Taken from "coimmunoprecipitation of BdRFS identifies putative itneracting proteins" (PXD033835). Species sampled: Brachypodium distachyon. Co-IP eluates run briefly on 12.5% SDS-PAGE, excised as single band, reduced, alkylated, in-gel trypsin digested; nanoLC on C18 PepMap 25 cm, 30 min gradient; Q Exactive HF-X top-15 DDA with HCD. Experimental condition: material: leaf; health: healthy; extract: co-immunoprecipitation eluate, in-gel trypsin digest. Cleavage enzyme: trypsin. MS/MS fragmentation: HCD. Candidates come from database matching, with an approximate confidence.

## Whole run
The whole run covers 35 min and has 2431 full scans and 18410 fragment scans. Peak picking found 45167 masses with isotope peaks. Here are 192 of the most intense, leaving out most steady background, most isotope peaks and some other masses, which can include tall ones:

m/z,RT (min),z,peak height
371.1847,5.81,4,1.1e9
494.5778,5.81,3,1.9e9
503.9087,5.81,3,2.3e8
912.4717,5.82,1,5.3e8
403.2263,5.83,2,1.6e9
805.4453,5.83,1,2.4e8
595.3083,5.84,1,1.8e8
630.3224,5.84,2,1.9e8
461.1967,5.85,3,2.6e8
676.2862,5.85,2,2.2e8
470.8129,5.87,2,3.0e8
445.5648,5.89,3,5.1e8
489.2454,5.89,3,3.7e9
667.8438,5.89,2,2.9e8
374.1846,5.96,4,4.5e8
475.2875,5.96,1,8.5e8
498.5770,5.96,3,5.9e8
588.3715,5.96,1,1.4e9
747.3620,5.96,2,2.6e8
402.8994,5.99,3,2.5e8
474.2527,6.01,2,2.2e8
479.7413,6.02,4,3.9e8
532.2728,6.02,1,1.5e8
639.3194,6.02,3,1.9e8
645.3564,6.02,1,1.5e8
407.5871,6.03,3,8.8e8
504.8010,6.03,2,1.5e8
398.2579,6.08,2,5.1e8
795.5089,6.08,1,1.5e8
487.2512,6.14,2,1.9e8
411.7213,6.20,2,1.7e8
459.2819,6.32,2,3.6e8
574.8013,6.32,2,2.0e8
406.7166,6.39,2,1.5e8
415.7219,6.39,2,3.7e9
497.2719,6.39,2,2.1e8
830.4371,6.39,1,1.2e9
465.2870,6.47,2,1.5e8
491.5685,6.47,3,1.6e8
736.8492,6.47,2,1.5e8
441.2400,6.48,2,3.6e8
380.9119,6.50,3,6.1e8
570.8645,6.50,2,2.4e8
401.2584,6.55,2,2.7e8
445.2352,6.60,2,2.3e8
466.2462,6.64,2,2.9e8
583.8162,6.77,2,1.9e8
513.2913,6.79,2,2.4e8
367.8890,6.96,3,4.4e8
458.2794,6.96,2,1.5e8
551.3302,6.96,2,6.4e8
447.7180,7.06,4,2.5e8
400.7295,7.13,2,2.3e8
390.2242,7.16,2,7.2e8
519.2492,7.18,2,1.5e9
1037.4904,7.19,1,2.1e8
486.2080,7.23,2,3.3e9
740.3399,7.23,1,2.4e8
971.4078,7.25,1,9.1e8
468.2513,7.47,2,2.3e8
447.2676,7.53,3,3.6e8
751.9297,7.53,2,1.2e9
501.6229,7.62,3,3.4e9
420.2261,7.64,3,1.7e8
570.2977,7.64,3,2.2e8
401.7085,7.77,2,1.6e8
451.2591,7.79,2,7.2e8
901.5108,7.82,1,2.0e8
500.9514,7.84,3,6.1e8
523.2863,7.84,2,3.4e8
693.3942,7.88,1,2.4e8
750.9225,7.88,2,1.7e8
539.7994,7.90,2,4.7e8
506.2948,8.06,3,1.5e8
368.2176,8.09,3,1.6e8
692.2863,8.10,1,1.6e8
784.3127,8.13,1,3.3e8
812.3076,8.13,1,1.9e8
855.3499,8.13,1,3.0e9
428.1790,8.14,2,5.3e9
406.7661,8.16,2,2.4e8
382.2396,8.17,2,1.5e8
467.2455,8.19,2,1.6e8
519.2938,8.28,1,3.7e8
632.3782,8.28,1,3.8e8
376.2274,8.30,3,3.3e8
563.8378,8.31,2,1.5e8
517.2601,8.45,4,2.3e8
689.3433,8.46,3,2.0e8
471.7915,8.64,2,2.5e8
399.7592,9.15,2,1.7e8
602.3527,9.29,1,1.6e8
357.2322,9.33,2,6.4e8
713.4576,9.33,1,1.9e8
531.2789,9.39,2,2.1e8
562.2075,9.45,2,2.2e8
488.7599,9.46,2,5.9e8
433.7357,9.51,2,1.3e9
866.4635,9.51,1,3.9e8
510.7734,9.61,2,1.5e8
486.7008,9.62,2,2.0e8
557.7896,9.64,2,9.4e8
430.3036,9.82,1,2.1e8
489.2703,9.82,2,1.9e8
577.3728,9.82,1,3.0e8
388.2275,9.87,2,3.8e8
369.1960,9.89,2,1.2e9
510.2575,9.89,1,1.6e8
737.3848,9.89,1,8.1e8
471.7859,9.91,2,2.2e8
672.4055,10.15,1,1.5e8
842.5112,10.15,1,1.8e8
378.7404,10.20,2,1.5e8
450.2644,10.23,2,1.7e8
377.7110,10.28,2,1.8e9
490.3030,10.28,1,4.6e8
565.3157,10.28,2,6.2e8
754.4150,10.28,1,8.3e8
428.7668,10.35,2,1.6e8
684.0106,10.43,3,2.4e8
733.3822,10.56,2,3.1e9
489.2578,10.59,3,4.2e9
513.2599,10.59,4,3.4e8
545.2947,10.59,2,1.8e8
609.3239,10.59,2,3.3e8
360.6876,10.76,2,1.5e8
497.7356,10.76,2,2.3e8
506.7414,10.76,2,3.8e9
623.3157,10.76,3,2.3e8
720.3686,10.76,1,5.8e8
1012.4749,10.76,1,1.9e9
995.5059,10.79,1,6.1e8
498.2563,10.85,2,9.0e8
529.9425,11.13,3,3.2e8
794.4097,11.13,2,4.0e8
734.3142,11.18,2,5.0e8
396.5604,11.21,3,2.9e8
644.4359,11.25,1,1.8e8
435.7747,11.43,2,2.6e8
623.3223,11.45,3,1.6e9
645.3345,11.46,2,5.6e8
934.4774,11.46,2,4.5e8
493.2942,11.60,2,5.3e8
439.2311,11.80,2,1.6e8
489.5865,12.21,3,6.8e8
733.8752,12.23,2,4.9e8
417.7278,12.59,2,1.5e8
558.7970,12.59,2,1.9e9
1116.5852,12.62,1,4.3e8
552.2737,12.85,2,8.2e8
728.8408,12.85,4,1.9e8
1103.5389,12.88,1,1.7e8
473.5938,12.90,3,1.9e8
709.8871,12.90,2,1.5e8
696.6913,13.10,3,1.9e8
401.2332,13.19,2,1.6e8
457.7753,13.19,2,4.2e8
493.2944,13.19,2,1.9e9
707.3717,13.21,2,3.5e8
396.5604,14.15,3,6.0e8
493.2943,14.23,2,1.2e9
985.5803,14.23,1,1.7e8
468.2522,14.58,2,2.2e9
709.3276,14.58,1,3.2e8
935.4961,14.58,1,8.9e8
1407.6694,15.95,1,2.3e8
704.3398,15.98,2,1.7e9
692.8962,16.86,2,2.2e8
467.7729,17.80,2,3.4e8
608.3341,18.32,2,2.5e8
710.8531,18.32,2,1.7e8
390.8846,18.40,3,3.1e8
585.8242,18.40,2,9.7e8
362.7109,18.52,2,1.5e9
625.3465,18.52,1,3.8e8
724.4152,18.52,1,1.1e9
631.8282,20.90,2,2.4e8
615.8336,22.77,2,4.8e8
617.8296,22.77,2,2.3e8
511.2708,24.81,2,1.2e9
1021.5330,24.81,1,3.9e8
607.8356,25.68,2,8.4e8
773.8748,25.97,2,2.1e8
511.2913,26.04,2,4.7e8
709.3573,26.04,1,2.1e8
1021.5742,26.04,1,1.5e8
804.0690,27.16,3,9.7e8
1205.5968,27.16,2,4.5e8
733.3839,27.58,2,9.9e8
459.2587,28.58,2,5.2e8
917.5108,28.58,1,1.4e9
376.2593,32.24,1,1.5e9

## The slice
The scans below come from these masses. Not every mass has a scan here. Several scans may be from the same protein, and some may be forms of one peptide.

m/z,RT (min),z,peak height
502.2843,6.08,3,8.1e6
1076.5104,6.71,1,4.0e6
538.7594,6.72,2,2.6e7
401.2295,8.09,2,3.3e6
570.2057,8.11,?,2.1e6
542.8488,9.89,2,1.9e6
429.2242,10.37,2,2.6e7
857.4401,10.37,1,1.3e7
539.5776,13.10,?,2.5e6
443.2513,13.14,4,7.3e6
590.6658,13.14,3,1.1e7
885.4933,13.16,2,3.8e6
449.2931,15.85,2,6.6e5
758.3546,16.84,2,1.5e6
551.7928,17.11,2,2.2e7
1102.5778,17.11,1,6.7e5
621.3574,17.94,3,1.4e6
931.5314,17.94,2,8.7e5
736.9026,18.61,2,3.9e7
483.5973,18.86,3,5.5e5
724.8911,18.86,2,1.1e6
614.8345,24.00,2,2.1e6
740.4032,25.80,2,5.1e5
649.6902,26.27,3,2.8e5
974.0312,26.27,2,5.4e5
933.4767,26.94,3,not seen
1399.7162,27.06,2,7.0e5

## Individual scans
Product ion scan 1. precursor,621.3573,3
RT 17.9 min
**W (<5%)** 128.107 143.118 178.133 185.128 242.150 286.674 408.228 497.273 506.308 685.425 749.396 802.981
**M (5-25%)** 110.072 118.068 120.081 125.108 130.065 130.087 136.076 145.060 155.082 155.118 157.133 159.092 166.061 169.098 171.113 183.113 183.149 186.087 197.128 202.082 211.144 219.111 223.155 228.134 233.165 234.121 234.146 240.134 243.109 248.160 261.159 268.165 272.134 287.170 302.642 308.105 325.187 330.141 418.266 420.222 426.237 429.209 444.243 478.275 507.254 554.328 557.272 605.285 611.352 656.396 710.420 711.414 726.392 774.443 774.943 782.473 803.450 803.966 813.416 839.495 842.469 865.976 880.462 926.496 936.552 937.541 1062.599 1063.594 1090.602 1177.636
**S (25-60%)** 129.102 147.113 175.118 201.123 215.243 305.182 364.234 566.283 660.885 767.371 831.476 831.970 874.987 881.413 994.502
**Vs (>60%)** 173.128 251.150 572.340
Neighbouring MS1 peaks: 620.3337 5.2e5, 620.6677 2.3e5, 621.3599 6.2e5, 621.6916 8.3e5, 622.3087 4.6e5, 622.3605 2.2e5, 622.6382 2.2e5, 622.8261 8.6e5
Matched peaks:
- y1 +K, 147.11
- y2 +T, 248.16
- y3 +G, 305.18
- y4 +I, 418.27
- y6 +PG, 572.34
- y6++, 286.67
- y7 +L, 685.43
- y8 +P, 782.47
- y9 +G, 839.50
- y10 +P, 936.55
- y12++ +RE, 611.35
- y13++ +V, 660.89
- y14++ +V, 710.42
- y15++ +Q, 774.44
- y17++ +GG, 831.48
- y18++ +S, 874.99
- b2 +LS, 201.12
- b12, 1177.64
- y1-H2O, 129.10
- y1-NH3, 130.09
- y3-H2O, 287.17
- y6-H2O, 554.33
- y18-H2O++, 865.98
- b2-H2O, 183.11
- b3-H2O, 240.13
- a2, 173.13
- int(SGG), 202.08
- int(GIG), 228.13
- int(GGQ), 243.11
- int(GPL), 268.17
- int(PGIG), 325.19
- int(SGGQ), 330.14
- int(PGIGT), 426.24
- y15++ isotope, 774.94
First choice: LSGGQVVREPGPLPGIGTK
Confidence in the match: high, 99%
Protein: lactoylglutathione lyase (LOC100839008, I1HZJ3)

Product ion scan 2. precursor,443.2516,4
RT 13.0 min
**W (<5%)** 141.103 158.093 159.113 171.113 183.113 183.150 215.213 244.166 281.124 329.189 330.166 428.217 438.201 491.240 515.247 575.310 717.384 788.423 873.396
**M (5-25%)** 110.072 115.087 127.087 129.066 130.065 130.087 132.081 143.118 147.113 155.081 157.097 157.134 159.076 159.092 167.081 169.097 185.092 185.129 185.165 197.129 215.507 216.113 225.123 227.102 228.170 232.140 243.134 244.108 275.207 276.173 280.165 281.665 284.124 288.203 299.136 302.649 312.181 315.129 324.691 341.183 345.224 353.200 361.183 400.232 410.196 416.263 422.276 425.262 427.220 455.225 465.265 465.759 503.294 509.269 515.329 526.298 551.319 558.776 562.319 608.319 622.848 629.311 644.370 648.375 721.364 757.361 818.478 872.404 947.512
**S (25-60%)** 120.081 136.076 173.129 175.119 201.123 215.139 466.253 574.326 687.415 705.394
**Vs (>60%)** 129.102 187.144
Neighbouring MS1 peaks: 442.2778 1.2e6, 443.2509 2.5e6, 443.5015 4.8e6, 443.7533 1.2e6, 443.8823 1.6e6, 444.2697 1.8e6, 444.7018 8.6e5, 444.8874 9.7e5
Matched peaks:
- y1 +K, 147.11
- y2 +K, 275.21
- y3 +F, 422.28
- y4 +E, 551.32
- y5 +P, 648.38
- y5++, 324.69
- y6 +G, 705.39
- y6++, 353.20
- y7 +L, 818.48
- y8 +E, 947.51
- y10++ +SI, 574.33
- y11++ +P, 622.85
- b2 +VK, 228.17
- b5 +PSN, 526.30
- b6++ +P, 312.18
- y1-H2O, 129.10
- y1-NH3, 130.09
- b5-NH3, 509.27
- int(PSN-H2O), 281.12
- int(GPE), 284.12
- int(PSN), 299.14
- int(SIE), 330.17
- int(PSIE), 427.22
- imm F, 120.08
First choice: VKPSNPSIELGPEFKK
Confidence in the match: high, 99%
Protein: UTP--glucose-1-phosphate uridylyltransferase (LOC100830469, I1ISL8)

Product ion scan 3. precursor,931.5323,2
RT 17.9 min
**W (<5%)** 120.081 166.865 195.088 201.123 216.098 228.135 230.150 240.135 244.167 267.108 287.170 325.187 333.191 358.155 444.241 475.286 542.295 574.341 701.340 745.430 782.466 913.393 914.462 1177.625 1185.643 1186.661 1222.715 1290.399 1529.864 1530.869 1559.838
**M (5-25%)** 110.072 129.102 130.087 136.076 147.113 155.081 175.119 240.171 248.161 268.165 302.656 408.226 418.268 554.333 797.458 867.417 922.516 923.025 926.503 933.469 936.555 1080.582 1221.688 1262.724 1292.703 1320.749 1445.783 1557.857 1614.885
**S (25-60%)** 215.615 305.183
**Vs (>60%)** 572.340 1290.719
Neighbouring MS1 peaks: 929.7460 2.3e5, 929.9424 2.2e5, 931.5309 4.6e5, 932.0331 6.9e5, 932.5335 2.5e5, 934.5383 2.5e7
The same neutral mass as scan 1, in a different charge state and at about the same time. Shared peaks include scan 1's b12, y1, y2, y3, y4, y6, y8 and y10.
Matched peaks:
- y1 +K, 147.11
- y2 +T, 248.16
- y3 +G, 305.18
- y4 +I, 418.27
- y5 +G, 475.29
- y6 +P, 572.34
- y8 +PL, 782.47
- y10 +PG, 936.56
- y12 +RE, 1221.69
- y13 +V, 1320.75
- b2 +LS, 201.12
- b6, 542.30
- b8 +VR, 797.46
- b9 +E, 926.50
- b11 +PG, 1080.58
- b12 +P, 1177.63
- b13 +L, 1290.72
- b16 +PGI, 1557.86
- b17 +G, 1614.89
- y1-H2O, 129.10
- y1-NH3, 130.09
- y3-H2O, 287.17
- y6-H2O, 554.33
- y15-H2O, 1529.86
- y15-NH3, 1530.87
- b3-H2O, 240.14
- a3, 230.15
- a13, 1262.72
- prec-H2O++, 922.52
- prec-NH3++, 923.03
- int(PG), 155.08
- int(QV), 228.14
- int(GPL), 268.17
- int(PGIG), 325.19
First choice: LSGGQVVREPGPLPGIGTK
Confidence in the match: high, 99%
Protein: lactoylglutathione lyase (LOC100839008, I1HZJ3)

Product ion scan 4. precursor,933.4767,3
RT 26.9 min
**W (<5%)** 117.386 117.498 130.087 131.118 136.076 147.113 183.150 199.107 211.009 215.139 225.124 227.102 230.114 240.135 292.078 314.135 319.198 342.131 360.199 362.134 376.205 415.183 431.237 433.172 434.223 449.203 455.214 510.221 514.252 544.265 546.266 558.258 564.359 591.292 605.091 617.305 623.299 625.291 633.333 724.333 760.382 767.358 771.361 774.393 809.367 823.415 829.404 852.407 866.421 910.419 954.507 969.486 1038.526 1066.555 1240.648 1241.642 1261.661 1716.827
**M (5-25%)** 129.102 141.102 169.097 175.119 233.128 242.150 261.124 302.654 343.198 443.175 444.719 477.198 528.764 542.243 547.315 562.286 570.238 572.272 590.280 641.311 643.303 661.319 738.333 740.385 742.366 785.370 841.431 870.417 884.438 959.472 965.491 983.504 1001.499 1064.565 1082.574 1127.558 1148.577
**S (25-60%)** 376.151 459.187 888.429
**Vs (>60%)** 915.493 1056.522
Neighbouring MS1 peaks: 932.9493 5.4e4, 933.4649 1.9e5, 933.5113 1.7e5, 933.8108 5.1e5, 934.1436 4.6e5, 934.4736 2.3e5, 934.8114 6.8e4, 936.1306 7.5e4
Matched peaks:
- y1 +K, 147.11
- y3 +AT, 319.20
- y4 +D, 434.22
- y5 +L, 547.32
- y8 +PED, 888.43
- y8++, 444.72
- y9 +A, 959.47
- y10 +P, 1056.52
- y10++, 528.76
- y11 +A, 1127.56
- y12 +L, 1240.65
- y16, 1716.83
- b2 +IQ, 242.15
- b3 +T, 343.20
- b7, 785.37
- b8 +V, 884.44
- b9 +V, 983.50
- b10 +V, 1082.57
- y1-H2O, 129.10
- y1-NH3, 130.09
- y8-H2O, 870.42
- b2-NH3, 225.12
- b7-H2O, 767.36
- b8-H2O, 866.42
- b9-H2O, 965.49
- b10-H2O, 1064.57
- int(AP-CO), 141.10
- int(AP), 169.10
- int(TP), 199.11
- int(TL), 215.14
- int(PE), 227.10
- int(QT), 230.11
- int(PY-CO), 233.13
- int(APA), 240.14
- int(PY), 261.12
- int(PTD), 314.14
- int(PED), 342.13
- int(PYD), 376.15
- int(TPTD), 415.18
- int(PTDE), 443.18
- int(PEDL), 455.21
- int(PYDT), 477.20
- int(PAPED), 510.22
- int(PTDEV), 542.24
- int(PEDLD), 570.24
- int(PYDTL), 590.28
- int(PTDEVV), 641.31
- int(PYDTLA), 661.32
- imm Y, 136.08
- y12 isotope, 1241.64
First choice: IQTPTDEVVVPYDTLAPAPEDLDATK
Confidence in the match: high, 99%
Protein: UTP--glucose-1-phosphate uridylyltransferase (LOC100830469, I1ISL8)

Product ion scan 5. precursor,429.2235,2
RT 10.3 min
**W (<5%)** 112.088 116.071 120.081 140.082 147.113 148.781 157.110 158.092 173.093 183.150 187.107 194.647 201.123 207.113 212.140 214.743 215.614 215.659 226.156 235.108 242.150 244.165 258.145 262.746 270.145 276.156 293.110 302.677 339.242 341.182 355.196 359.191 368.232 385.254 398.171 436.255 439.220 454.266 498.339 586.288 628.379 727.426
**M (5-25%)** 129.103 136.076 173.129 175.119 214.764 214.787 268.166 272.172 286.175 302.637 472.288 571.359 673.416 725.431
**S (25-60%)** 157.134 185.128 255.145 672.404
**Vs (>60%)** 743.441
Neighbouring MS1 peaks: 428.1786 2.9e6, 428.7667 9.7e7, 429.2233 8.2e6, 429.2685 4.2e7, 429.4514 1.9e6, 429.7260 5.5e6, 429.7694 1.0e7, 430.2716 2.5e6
Matched peaks:
- y1 +K, 147.11
- y2 +E, 276.16
- y3 +Y, 439.22
- y4 +F, 586.29
- b2 +AI, 185.13
- y1-H2O, 129.10
- y2-H2O, 258.15
- a2, 157.13
- a3, 244.17
- imm F, 120.08
- imm Y, 136.08
First choice: AISFYEK
Confidence in the match: high, 98%
Protein: lactoylglutathione lyase (LOC100839008, I1HZJ3)

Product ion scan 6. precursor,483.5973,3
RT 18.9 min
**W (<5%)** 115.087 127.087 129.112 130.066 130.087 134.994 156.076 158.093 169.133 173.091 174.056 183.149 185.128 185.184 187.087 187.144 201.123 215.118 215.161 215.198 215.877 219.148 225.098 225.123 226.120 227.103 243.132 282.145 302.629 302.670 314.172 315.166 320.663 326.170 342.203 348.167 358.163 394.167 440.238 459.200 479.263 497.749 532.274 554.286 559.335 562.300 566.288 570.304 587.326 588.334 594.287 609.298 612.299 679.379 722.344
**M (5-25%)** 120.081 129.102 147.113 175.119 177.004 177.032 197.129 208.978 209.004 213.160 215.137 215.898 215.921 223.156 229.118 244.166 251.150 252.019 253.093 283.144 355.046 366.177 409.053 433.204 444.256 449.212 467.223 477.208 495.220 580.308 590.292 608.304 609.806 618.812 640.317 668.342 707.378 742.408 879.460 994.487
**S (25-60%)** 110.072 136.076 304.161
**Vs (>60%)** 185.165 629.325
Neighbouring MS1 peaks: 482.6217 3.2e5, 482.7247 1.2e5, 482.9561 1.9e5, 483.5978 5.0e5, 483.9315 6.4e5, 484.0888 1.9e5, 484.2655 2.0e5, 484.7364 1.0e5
Matched peaks:
- y1 +R, 175.12
- y2 +E, 304.16
- y3 +E, 433.20
- y4 +V, 532.27
- y5 +P, 629.33
- y5++, 315.17
- y6 +L, 742.41
- y7 +H, 879.46
- y7++, 440.24
- y8 +D, 994.49
- y8++, 497.75
- y9++ +L, 554.29
- y10++ +E, 618.81
- y11++ +V, 668.34
- b2 +LV, 213.16
- b3 +E, 342.20
- b5 +LD, 570.30
- b6 +H, 707.38
- y1-NH3, 158.09
- y5-NH3, 612.30
- y10-H2O++, 609.81
- a2, 185.17
- a6, 679.38
- int(PV-CO), 169.13
- int(PV), 197.13
- int(VE-CO), 201.12
- int(EL-CO), 215.14
- int(HL-CO), 223.16
- int(DH-CO), 225.10
- int(EL-H2O), 225.12
- int(VE), 229.12
- int(EL), 243.13
- int(HL), 251.15
- int(DH), 253.09
- int(PVE), 326.17
- int(ELD), 358.16
- int(LDH), 366.18
- int(LDHL), 479.26
- int(ELDH), 495.22
- imm H, 110.07
- imm R, 129.11
First choice: LVELDHLPVEER
Confidence in the match: high, 99%
Protein: fructose-bisphosphatase (LOC100833448, I1GVV8)

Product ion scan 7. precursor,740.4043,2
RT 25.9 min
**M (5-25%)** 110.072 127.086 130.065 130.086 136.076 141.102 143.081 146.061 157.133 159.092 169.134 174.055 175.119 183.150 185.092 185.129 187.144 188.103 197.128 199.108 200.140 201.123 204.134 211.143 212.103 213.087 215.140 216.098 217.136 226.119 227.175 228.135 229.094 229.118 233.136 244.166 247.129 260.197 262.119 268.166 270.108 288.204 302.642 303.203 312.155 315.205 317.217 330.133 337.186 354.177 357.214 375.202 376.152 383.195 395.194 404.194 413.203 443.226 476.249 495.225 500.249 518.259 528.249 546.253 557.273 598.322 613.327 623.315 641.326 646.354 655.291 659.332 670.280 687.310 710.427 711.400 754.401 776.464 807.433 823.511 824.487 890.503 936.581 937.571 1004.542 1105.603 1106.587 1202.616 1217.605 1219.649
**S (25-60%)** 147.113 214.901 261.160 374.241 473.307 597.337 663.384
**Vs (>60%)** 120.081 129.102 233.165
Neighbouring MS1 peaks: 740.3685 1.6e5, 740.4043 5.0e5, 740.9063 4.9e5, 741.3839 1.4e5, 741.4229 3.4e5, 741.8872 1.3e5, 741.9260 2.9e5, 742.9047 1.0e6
Matched peaks:
- y1 +K, 147.11
- y2 +L, 260.20
- y3 +N, 374.24
- y4 +V, 473.31
- y5 +W(+3.99), 663.38
- y6 +L, 776.46
- y7 +N, 890.50
- y8 +N, 1004.54
- y9 +T, 1105.60
- y10 +N, 1219.65
- b2 +IF, 261.16
- b3 +N, 375.20
- b4 +T, 476.25
- y1-H2O, 129.10
- y1-NH3, 130.09
- y3-NH3, 357.21
- y5-NH3, 646.35
- b6-NH3, 687.31
- b10-H2O, 1202.62
- a2, 233.17
- int(W(+3.99)VN), 404.19
- int(TNNL), 443.23
- imm F, 120.08
- imm W, 159.09
First choice: IFNTNNLW(+3.99)VNLK
Confidence in the match: fairly high, 90%
Protein: UTP--glucose-1-phosphate uridylyltransferase (LOC100830469, I1ISL8)

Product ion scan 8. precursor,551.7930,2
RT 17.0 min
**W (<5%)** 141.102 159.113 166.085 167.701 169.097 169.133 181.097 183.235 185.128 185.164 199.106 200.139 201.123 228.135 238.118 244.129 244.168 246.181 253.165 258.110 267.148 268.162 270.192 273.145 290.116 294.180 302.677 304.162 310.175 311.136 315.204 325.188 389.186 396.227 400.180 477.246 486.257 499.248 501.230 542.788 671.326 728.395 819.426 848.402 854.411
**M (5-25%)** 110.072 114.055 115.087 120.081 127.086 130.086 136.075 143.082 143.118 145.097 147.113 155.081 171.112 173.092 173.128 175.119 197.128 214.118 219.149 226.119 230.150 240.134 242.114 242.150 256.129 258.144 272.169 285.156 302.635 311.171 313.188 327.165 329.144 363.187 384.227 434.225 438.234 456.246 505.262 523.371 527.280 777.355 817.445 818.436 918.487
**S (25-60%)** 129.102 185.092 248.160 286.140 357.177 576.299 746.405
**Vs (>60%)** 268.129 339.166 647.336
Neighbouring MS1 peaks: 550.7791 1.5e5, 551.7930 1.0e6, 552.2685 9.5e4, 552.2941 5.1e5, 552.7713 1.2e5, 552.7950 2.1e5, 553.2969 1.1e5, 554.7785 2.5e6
Matched peaks:
- y1 +K, 147.11
- y2 +T, 248.16
- y3 +D, 363.19
- y4 +A, 434.23
- y5 +A, 505.26
- y6 +A, 576.30
- y7 +A, 647.34
- y8 +V, 746.41
- y9 +A, 817.45
- y10 +T, 918.49
- b1 +(+42.01)-A, 114.06
- b2 +A, 185.09
- b3 +T, 286.14
- b4 +A, 357.18
- b5 +V, 456.25
- b6 +A, 527.28
- y1-H2O, 129.10
- y1-NH3, 130.09
- y2-H2O, 230.15
- y8-H2O, 728.40
- y11-H2O++, 486.26
- b3-H2O, 268.13
- b4-H2O, 339.17
- b5-H2O, 438.23
- a3, 258.14
- prec-H2O++, 542.79
- int(AA-CO), 115.09
- int(AA), 143.08
- int(AV-CO), 143.12
- int(AT-CO), 145.10
- int(AT-H2O), 155.08
- int(AV), 171.11
- int(AT), 173.09
- int(AAA), 214.12
- int(ATA-H2O), 226.12
- int(AVA), 242.15
- int(ATA), 244.13
- int(AAD), 258.11
- int(AAAA), 285.16
- int(AVAA), 313.19
- int(AAAD), 329.14
First choice: (+42.01)-AATAVAAAADTK
Confidence in the match: high, 99%
Protein: UTP--glucose-1-phosphate uridylyltransferase (LOC100830469, I1ISL8)

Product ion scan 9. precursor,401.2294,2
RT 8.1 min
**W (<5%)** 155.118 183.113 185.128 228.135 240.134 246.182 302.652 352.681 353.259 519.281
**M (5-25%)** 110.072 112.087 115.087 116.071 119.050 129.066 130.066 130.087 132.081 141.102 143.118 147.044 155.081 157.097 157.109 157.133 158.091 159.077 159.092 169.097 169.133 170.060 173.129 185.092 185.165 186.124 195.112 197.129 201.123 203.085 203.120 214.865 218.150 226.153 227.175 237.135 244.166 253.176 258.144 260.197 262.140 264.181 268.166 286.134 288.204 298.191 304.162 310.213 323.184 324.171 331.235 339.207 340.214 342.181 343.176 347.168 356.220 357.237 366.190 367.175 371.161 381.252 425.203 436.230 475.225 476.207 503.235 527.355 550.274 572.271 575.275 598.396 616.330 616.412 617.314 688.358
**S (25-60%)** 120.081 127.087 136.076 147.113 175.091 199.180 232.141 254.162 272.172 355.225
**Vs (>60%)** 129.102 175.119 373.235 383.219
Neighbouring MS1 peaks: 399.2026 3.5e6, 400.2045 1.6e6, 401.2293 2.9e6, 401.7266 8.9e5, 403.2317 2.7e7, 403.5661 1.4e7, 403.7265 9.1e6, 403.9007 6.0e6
Matched peaks:
- y1 +R, 175.12
- y2 +G, 232.14
- y3 +N(+0.98), 347.17
- y4 +E, 476.21
- y5 +V, 575.28
- y6 +L, 688.36
- b2 +IL, 227.18
- y1-H2O, 157.11
- y1-NH3, 158.09
- a2, 199.18
- imm R-NH3, 112.09
First choice: ILVEN(+0.98)GR
Confidence in the match: medium, 75%
Alternatives: LVLEDGR (very low, 10%)
The evidence is split between these peptides.
Protein: Amine oxidase domain-containing protein (LOC100838735, A0A0Q3RG30), if the peptide is right

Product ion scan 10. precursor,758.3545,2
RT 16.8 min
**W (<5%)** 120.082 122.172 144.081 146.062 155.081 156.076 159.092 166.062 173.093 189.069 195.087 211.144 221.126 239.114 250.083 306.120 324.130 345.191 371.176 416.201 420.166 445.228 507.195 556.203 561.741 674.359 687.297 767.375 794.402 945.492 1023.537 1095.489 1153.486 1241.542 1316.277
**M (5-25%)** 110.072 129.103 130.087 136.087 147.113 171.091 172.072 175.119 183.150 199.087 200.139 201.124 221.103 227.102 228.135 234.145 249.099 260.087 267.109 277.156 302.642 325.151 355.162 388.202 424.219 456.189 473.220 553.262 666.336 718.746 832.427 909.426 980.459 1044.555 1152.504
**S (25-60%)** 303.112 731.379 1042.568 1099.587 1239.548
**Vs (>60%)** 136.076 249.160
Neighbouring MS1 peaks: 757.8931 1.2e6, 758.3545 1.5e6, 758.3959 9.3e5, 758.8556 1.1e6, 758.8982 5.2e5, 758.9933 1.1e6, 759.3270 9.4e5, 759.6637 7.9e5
Matched peaks:
- y1 +K, 147.11
- y2 +S, 234.15
- y3 +W(+3.99), 424.22
- y4 +E, 553.26
- y5 +I, 666.34
- y6 +Q, 794.40
- y7 +D, 909.43
- y8 +A, 980.46
- y9 +D, 1095.49
- y10 +G, 1152.50
- y11 +S, 1239.55
- b2 +YL, 277.16
- y1-H2O, 129.10
- y1-NH3, 130.09
- a2, 249.16
- int(SGD), 260.09
- imm Y, 136.08
- imm W, 159.09
First choice: YLSGDADQIEW(+3.99)SK
Confidence in the match: fairly high, 90%
Protein: UTP--glucose-1-phosphate uridylyltransferase (LOC100830469, I1ISL8)

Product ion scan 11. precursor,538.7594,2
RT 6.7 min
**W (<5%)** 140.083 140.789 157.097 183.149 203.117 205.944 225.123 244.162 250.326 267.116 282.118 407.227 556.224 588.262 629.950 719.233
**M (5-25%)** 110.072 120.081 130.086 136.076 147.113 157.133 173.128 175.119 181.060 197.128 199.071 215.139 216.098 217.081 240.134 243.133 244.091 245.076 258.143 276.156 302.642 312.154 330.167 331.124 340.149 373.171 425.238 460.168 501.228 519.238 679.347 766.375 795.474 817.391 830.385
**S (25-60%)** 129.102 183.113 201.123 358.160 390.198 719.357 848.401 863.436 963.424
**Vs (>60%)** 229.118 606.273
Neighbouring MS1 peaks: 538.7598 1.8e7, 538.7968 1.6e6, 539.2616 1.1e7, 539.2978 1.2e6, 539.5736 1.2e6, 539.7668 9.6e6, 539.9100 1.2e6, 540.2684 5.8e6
Matched peaks:
- y1 +K, 147.11
- y2 +E, 276.16
- y3 +N, 390.20
- y4 +E, 519.24
- y5 +S, 606.27
- y6 +I, 719.36
- y7 +E, 848.40
- y8 +D, 963.42
- b2 +LD, 229.12
- b3 +E, 358.16
- y1-H2O, 129.10
- y1-NH3, 130.09
- y2-H2O, 258.14
- y3-NH3, 373.17
- y4-H2O, 501.23
- y5-H2O, 588.26
- y7-H2O, 830.39
- b3-H2O, 340.15
- a2, 201.12
- a3, 330.17
- int(SE-H2O), 199.07
- int(EI-CO), 215.14
- int(EN-CO), 216.10
- int(SE), 217.08
- int(EI-H2O), 225.12
- int(EI), 243.13
- int(EN), 244.09
- int(DE), 245.08
- int(SEN), 331.12
- int(SENE), 460.17
First choice: LDEISENEK
Confidence in the match: high, 99%
Protein: UTP--glucose-1-phosphate uridylyltransferase (LOC100830469, I1ISL8)

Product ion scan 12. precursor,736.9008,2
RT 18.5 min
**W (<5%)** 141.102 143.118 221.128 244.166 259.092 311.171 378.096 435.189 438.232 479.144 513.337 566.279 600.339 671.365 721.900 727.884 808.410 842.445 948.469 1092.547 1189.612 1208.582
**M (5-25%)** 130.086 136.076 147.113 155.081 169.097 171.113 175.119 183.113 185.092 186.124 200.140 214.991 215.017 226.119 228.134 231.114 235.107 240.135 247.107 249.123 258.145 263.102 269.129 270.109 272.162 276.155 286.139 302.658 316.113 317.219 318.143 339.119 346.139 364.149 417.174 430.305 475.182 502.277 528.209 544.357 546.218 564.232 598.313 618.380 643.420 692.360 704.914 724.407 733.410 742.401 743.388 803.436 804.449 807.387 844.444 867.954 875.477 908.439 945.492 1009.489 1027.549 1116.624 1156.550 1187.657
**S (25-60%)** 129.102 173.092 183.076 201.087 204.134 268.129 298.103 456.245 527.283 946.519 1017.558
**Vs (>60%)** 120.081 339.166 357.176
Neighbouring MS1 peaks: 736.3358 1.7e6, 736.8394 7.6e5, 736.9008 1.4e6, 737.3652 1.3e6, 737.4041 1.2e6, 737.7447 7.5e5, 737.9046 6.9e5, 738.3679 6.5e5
Relative to scan 8, this peptide measures about 370.22 Da heavier. Recurring here: scan 8's b2, b3, b4, b5, b6 and y1. Shifted by that mass: scan 8's y2 to 618.38 (y5 here), y3 to 733.41 (y6 here), y4 to 804.45 (y7 here), y5 to 875.48 (y8 here), y6 to 946.52 (y9 here).
Matched peaks:
- y1 +K, 147.11
- y2 +E, 276.16
- y5 +TKI, 618.38
- y6 +D, 733.41
- y7 +A, 804.45
- y8 +A, 875.48
- y9 +A, 946.52
- y10 +A, 1017.56
- y11 +V, 1116.62
- y12 +A, 1187.66
- b2 +(+42.01)-AA, 185.09
- b3 +T, 286.14
- b4 +A, 357.18
- b5 +V, 456.25
- b6 +A, 527.28
- b7 +A, 598.31
- y1-H2O, 129.10
- y1-NH3, 130.09
- y14-H2O++, 671.37
- b3-H2O, 268.13
- b4-H2O, 339.17
- b5-H2O, 438.23
- a3, 258.15
- int(TAV), 272.16
First choice: (+42.01)-AATAVAAAADTKIEK
Confidence in the match: high, 99%
Protein: UTP--glucose-1-phosphate uridylyltransferase (LOC100830469, I1ISL8)
Likely co-fragmented peptide: EADFTTDDM(+15.99)ILGK, 2+, precursor 736.34. Ions: b2 201.09, y2 204.13, b3 316.11, y3 317.22, y4 430.31, b5 564.23, y6 692.36, y7 807.39, y8 908.44, y9 1009.49, y10 1156.55

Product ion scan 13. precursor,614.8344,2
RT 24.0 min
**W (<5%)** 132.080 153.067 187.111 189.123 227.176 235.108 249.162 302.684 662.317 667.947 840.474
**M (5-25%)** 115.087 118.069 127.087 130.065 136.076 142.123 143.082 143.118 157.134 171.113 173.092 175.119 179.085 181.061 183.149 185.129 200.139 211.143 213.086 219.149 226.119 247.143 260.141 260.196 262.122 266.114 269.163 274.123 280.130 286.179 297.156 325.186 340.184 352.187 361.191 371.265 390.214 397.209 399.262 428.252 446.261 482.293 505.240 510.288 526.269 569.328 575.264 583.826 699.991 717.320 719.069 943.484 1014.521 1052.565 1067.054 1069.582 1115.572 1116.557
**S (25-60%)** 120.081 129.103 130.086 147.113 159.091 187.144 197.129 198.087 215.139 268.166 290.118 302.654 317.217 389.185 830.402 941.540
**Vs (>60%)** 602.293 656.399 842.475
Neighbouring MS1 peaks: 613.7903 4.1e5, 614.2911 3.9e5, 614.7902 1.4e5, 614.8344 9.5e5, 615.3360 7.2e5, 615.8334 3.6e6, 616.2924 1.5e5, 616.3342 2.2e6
Matched peaks:
- y1 +K, 147.11
- y3 +GW, 390.21
- y4 +D, 505.24
- y5 +P, 602.29
- y6 +D, 717.32
- y7 +L, 830.40
- y8 +I, 943.48
- y9 +A, 1014.52
- y10 +T, 1115.57
- b2 +IT, 215.14
- b3 +A, 286.18
- b4 +I, 399.26
- y1-H2O, 129.10
- y1-NH3, 130.09
- b2-H2O, 197.13
- b3-H2O, 268.17
- a2, 187.14
- a4, 371.27
- imm W, 159.09
First choice: ITAILDPDGWK
Confidence in the match: high, 99%
Protein: lactoylglutathione lyase (LOC100839008, I1HZJ3)

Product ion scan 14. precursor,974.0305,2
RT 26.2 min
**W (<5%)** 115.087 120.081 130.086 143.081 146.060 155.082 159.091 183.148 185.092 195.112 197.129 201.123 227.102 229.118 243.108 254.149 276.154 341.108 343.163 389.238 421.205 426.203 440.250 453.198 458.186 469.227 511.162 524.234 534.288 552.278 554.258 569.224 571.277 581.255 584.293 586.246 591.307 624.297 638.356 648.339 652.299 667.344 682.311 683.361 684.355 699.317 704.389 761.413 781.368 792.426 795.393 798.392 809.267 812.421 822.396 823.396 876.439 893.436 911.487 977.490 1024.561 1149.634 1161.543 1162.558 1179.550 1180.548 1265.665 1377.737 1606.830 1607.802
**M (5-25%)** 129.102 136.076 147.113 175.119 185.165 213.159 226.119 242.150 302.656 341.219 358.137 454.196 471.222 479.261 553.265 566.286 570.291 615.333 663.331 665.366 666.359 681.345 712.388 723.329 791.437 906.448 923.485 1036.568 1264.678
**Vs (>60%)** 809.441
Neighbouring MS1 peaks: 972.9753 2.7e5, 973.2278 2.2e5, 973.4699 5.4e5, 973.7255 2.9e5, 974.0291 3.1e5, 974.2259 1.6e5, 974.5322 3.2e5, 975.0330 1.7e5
Matched peaks:
- y1 +K, 147.11
- y2 +E, 276.15
- y3 +L, 389.24
- y5 +PE, 615.33
- y6 +P, 712.39
- y7 +P, 809.44
- y8 +N, 923.49
- y9 +L, 1036.57
- y10 +L, 1149.63
- y11 +D, 1264.68
- y14 +NDI, 1606.83
- b2 +VL, 213.16
- b3 +Q, 341.22
- b5 +ND, 570.29
- b6 +I, 683.36
- b7 +D, 798.39
- b8 +L, 911.49
- b9 +L, 1024.56
- y1-H2O, 129.10
- y1-NH3, 130.09
- y7-H2O, 791.44
- y8-NH3, 906.45
- y14-NH3++, 795.39
- b5-H2O, 552.28
- b5-NH3, 553.27
- b6-H2O, 665.37
- b7-NH3, 781.37
- a2, 185.17
- int(PP), 195.11
- int(DI-CO), 201.12
- int(PE), 227.10
- int(DI), 229.12
- int(LQ), 242.15
- int(QN), 243.11
- int(NDI), 343.16
- int(QND), 358.14
- int(PPPE), 421.21
- int(NDID), 458.19
- int(PELE), 469.23
- int(LQND), 471.22
- int(PPPEL), 534.29
- int(PPPELE), 663.33
First choice: VLQNDIDLLNPPPELEK
Confidence in the match: high, 99%
Protein: a variant or close relative of 40S ribosomal protein S27 (LOC100843921, I1IX73)

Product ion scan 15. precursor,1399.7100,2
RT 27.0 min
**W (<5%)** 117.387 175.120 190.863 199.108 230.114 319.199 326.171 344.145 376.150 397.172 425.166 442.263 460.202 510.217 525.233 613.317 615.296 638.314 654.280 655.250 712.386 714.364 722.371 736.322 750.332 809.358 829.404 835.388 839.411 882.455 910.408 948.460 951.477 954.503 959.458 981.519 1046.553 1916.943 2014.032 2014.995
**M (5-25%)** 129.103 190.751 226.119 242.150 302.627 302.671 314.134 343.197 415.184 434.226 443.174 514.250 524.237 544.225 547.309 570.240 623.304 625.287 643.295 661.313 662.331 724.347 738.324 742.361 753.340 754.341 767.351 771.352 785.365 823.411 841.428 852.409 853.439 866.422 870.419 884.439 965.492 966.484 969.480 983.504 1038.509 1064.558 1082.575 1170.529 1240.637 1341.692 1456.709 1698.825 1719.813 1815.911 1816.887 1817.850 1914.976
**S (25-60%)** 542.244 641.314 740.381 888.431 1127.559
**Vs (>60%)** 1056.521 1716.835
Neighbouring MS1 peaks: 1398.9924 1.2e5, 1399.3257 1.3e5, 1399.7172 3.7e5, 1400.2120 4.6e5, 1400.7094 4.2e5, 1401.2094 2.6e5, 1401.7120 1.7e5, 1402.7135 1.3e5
The same neutral mass as scan 4, in a different charge state and at about the same time. Shared peaks include that scan's y4, y5, y8, y9, y10, y11, y12 and y16.
Matched peaks:
- y3 +ATK, 319.20
- y4 +D, 434.23
- y5 +L, 547.31
- y6 +D, 662.33
- y8 +PE, 888.43
- y9 +A, 959.46
- y10 +P, 1056.52
- y11 +A, 1127.56
- y12 +L, 1240.64
- y13 +T, 1341.69
- y14 +D, 1456.71
- y16 +PY, 1716.84
- y17 +V, 1815.91
- y18 +V, 1914.98
- y19 +V, 2014.03
- b2 +IQ, 242.15
- b3 +T, 343.20
- b7, 785.37
- b8 +V, 884.44
- b9 +V, 983.50
- b10 +V, 1082.58
- y1-H2O, 129.10
- y8-H2O, 870.42
- y10-H2O, 1038.51
- y16-H2O, 1698.83
- b3-NH3, 326.17
- b6-H2O, 638.31
- b7-H2O, 767.35
- b8-H2O, 866.42
- b9-H2O, 965.49
- b9-NH3, 966.48
- b10-H2O, 1064.56
- int(TP), 199.11
- int(QT), 230.11
- int(PTD), 314.13
- int(DEV), 344.15
- int(PYD), 376.15
- int(TPTD), 415.18
- int(PTDE), 443.17
- int(PAPED), 510.22
- int(PTDEV), 542.24
- int(PEDLD), 570.24
- int(PAPEDL), 623.30
- int(PTDEVV), 641.31
First choice: IQTPTDEVVVPYDTLAPAPEDLDATK
Confidence in the match: high, 99%
Protein: UTP--glucose-1-phosphate uridylyltransferase (LOC100830469, I1ISL8)

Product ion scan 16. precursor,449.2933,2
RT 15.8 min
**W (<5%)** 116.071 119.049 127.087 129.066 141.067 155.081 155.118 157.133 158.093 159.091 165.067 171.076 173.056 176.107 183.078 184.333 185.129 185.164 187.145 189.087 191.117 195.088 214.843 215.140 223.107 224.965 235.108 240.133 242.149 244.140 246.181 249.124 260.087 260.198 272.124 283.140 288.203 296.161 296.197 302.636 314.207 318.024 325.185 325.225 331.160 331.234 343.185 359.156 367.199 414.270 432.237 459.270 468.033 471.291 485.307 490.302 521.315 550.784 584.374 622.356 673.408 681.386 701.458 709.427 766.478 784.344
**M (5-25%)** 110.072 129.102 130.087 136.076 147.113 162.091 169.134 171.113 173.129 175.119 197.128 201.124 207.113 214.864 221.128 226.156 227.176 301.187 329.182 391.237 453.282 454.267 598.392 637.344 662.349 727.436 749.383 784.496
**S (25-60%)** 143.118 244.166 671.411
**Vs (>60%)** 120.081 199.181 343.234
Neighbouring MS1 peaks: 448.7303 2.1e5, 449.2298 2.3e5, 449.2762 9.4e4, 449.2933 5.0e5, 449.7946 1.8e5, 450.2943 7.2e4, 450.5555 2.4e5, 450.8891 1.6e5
Matched peaks:
- y1 +K, 147.11
- y2 +V, 246.18
- y3 +P, 343.23
- y4 +Q, 471.29
- y5 +I, 584.37
- y6 +S, 671.41
- y7 +L, 784.50
- b2 +IL, 227.18
- b3 +S, 314.21
- y1-H2O, 129.10
- y1-NH3, 130.09
- y3-H2O, 325.23
- y4-H2O, 453.28
- y4-NH3, 454.27
- y7-H2O, 766.48
- b3-H2O, 296.20
- a2, 199.18
- int(QPV), 325.19
- int(SIQ), 329.18
First choice: ILSIQPVK
Confidence in the match: high, 99%
Protein: fructose-bisphosphatase (LOC100833448, I1GVV8)

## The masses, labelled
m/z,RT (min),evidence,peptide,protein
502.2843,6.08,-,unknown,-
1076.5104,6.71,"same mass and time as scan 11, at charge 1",LDEISENEK,UTP--glucose-1-phosphate uridylyltransferase (I1ISL8)
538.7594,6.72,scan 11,LDEISENEK,UTP--glucose-1-phosphate uridylyltransferase (I1ISL8)
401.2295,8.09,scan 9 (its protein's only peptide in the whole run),ILVEN(+0.98)GR (uncertain),"Amine oxidase domain-containing protein (A0A0Q3RG30), if the peptide is right (rests on one peptide)"
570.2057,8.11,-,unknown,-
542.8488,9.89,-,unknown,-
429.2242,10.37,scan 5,AISFYEK,lactoylglutathione lyase (I1HZJ3)
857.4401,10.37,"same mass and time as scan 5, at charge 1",AISFYEK,lactoylglutathione lyase (I1HZJ3)
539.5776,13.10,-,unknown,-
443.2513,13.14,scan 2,VKPSNPSIELGPEFKK,UTP--glucose-1-phosphate uridylyltransferase (I1ISL8)
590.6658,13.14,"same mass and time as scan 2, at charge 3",VKPSNPSIELGPEFKK,UTP--glucose-1-phosphate uridylyltransferase (I1ISL8)
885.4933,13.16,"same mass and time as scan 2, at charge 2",VKPSNPSIELGPEFKK,UTP--glucose-1-phosphate uridylyltransferase (I1ISL8)
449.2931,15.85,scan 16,ILSIQPVK,fructose-bisphosphatase (I1GVV8)
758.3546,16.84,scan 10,YLSGDADQIEW(+3.99)SK,UTP--glucose-1-phosphate uridylyltransferase (I1ISL8)
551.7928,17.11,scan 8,(+42.01)-AATAVAAAADTK,UTP--glucose-1-phosphate uridylyltransferase (I1ISL8)
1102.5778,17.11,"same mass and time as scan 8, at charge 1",(+42.01)-AATAVAAAADTK,UTP--glucose-1-phosphate uridylyltransferase (I1ISL8)
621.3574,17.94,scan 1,LSGGQVVREPGPLPGIGTK,lactoylglutathione lyase (I1HZJ3)
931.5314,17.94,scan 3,LSGGQVVREPGPLPGIGTK,lactoylglutathione lyase (I1HZJ3)
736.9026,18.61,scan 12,(+42.01)-AATAVAAAADTKIEK,UTP--glucose-1-phosphate uridylyltransferase (I1ISL8)
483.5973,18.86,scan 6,LVELDHLPVEER,fructose-bisphosphatase (I1GVV8)
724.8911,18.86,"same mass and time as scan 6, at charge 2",LVELDHLPVEER,fructose-bisphosphatase (I1GVV8)
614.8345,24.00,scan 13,ITAILDPDGWK,lactoylglutathione lyase (I1HZJ3)
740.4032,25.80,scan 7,IFNTNNLW(+3.99)VNLK,UTP--glucose-1-phosphate uridylyltransferase (I1ISL8)
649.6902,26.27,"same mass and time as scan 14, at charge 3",VLQNDIDLLNPPPELEK,a variant or close relative of 40S ribosomal protein S27 (I1IX73)
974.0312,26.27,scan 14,VLQNDIDLLNPPPELEK,a variant or close relative of 40S ribosomal protein S27 (I1IX73)
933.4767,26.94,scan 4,IQTPTDEVVVPYDTLAPAPEDLDATK,UTP--glucose-1-phosphate uridylyltransferase (I1ISL8)
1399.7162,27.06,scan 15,IQTPTDEVVVPYDTLAPAPEDLDATK,UTP--glucose-1-phosphate uridylyltransferase (I1ISL8)

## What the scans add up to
- Scans 1, 3, 5 and 13: 3 peptides of lactoylglutathione lyase (LOC100839008, I1HZJ3). These scans cover residues 230-236 and 305-334 of its 348 residues.
- Scans 2, 4, 7, 8, 10, 11, 12 and 15: 7 peptides of UTP--glucose-1-phosphate uridylyltransferase (LOC100830469, I1ISL8). These scans cover residues 2-16, 24-32, 42-80, 297-308 and 393-408 of its 475 residues.
- Scans 6 and 16: 2 peptides of fructose-bisphosphatase (LOC100833448, I1GVV8). These scans cover residues 200-211 and 361-368 of its 402 residues.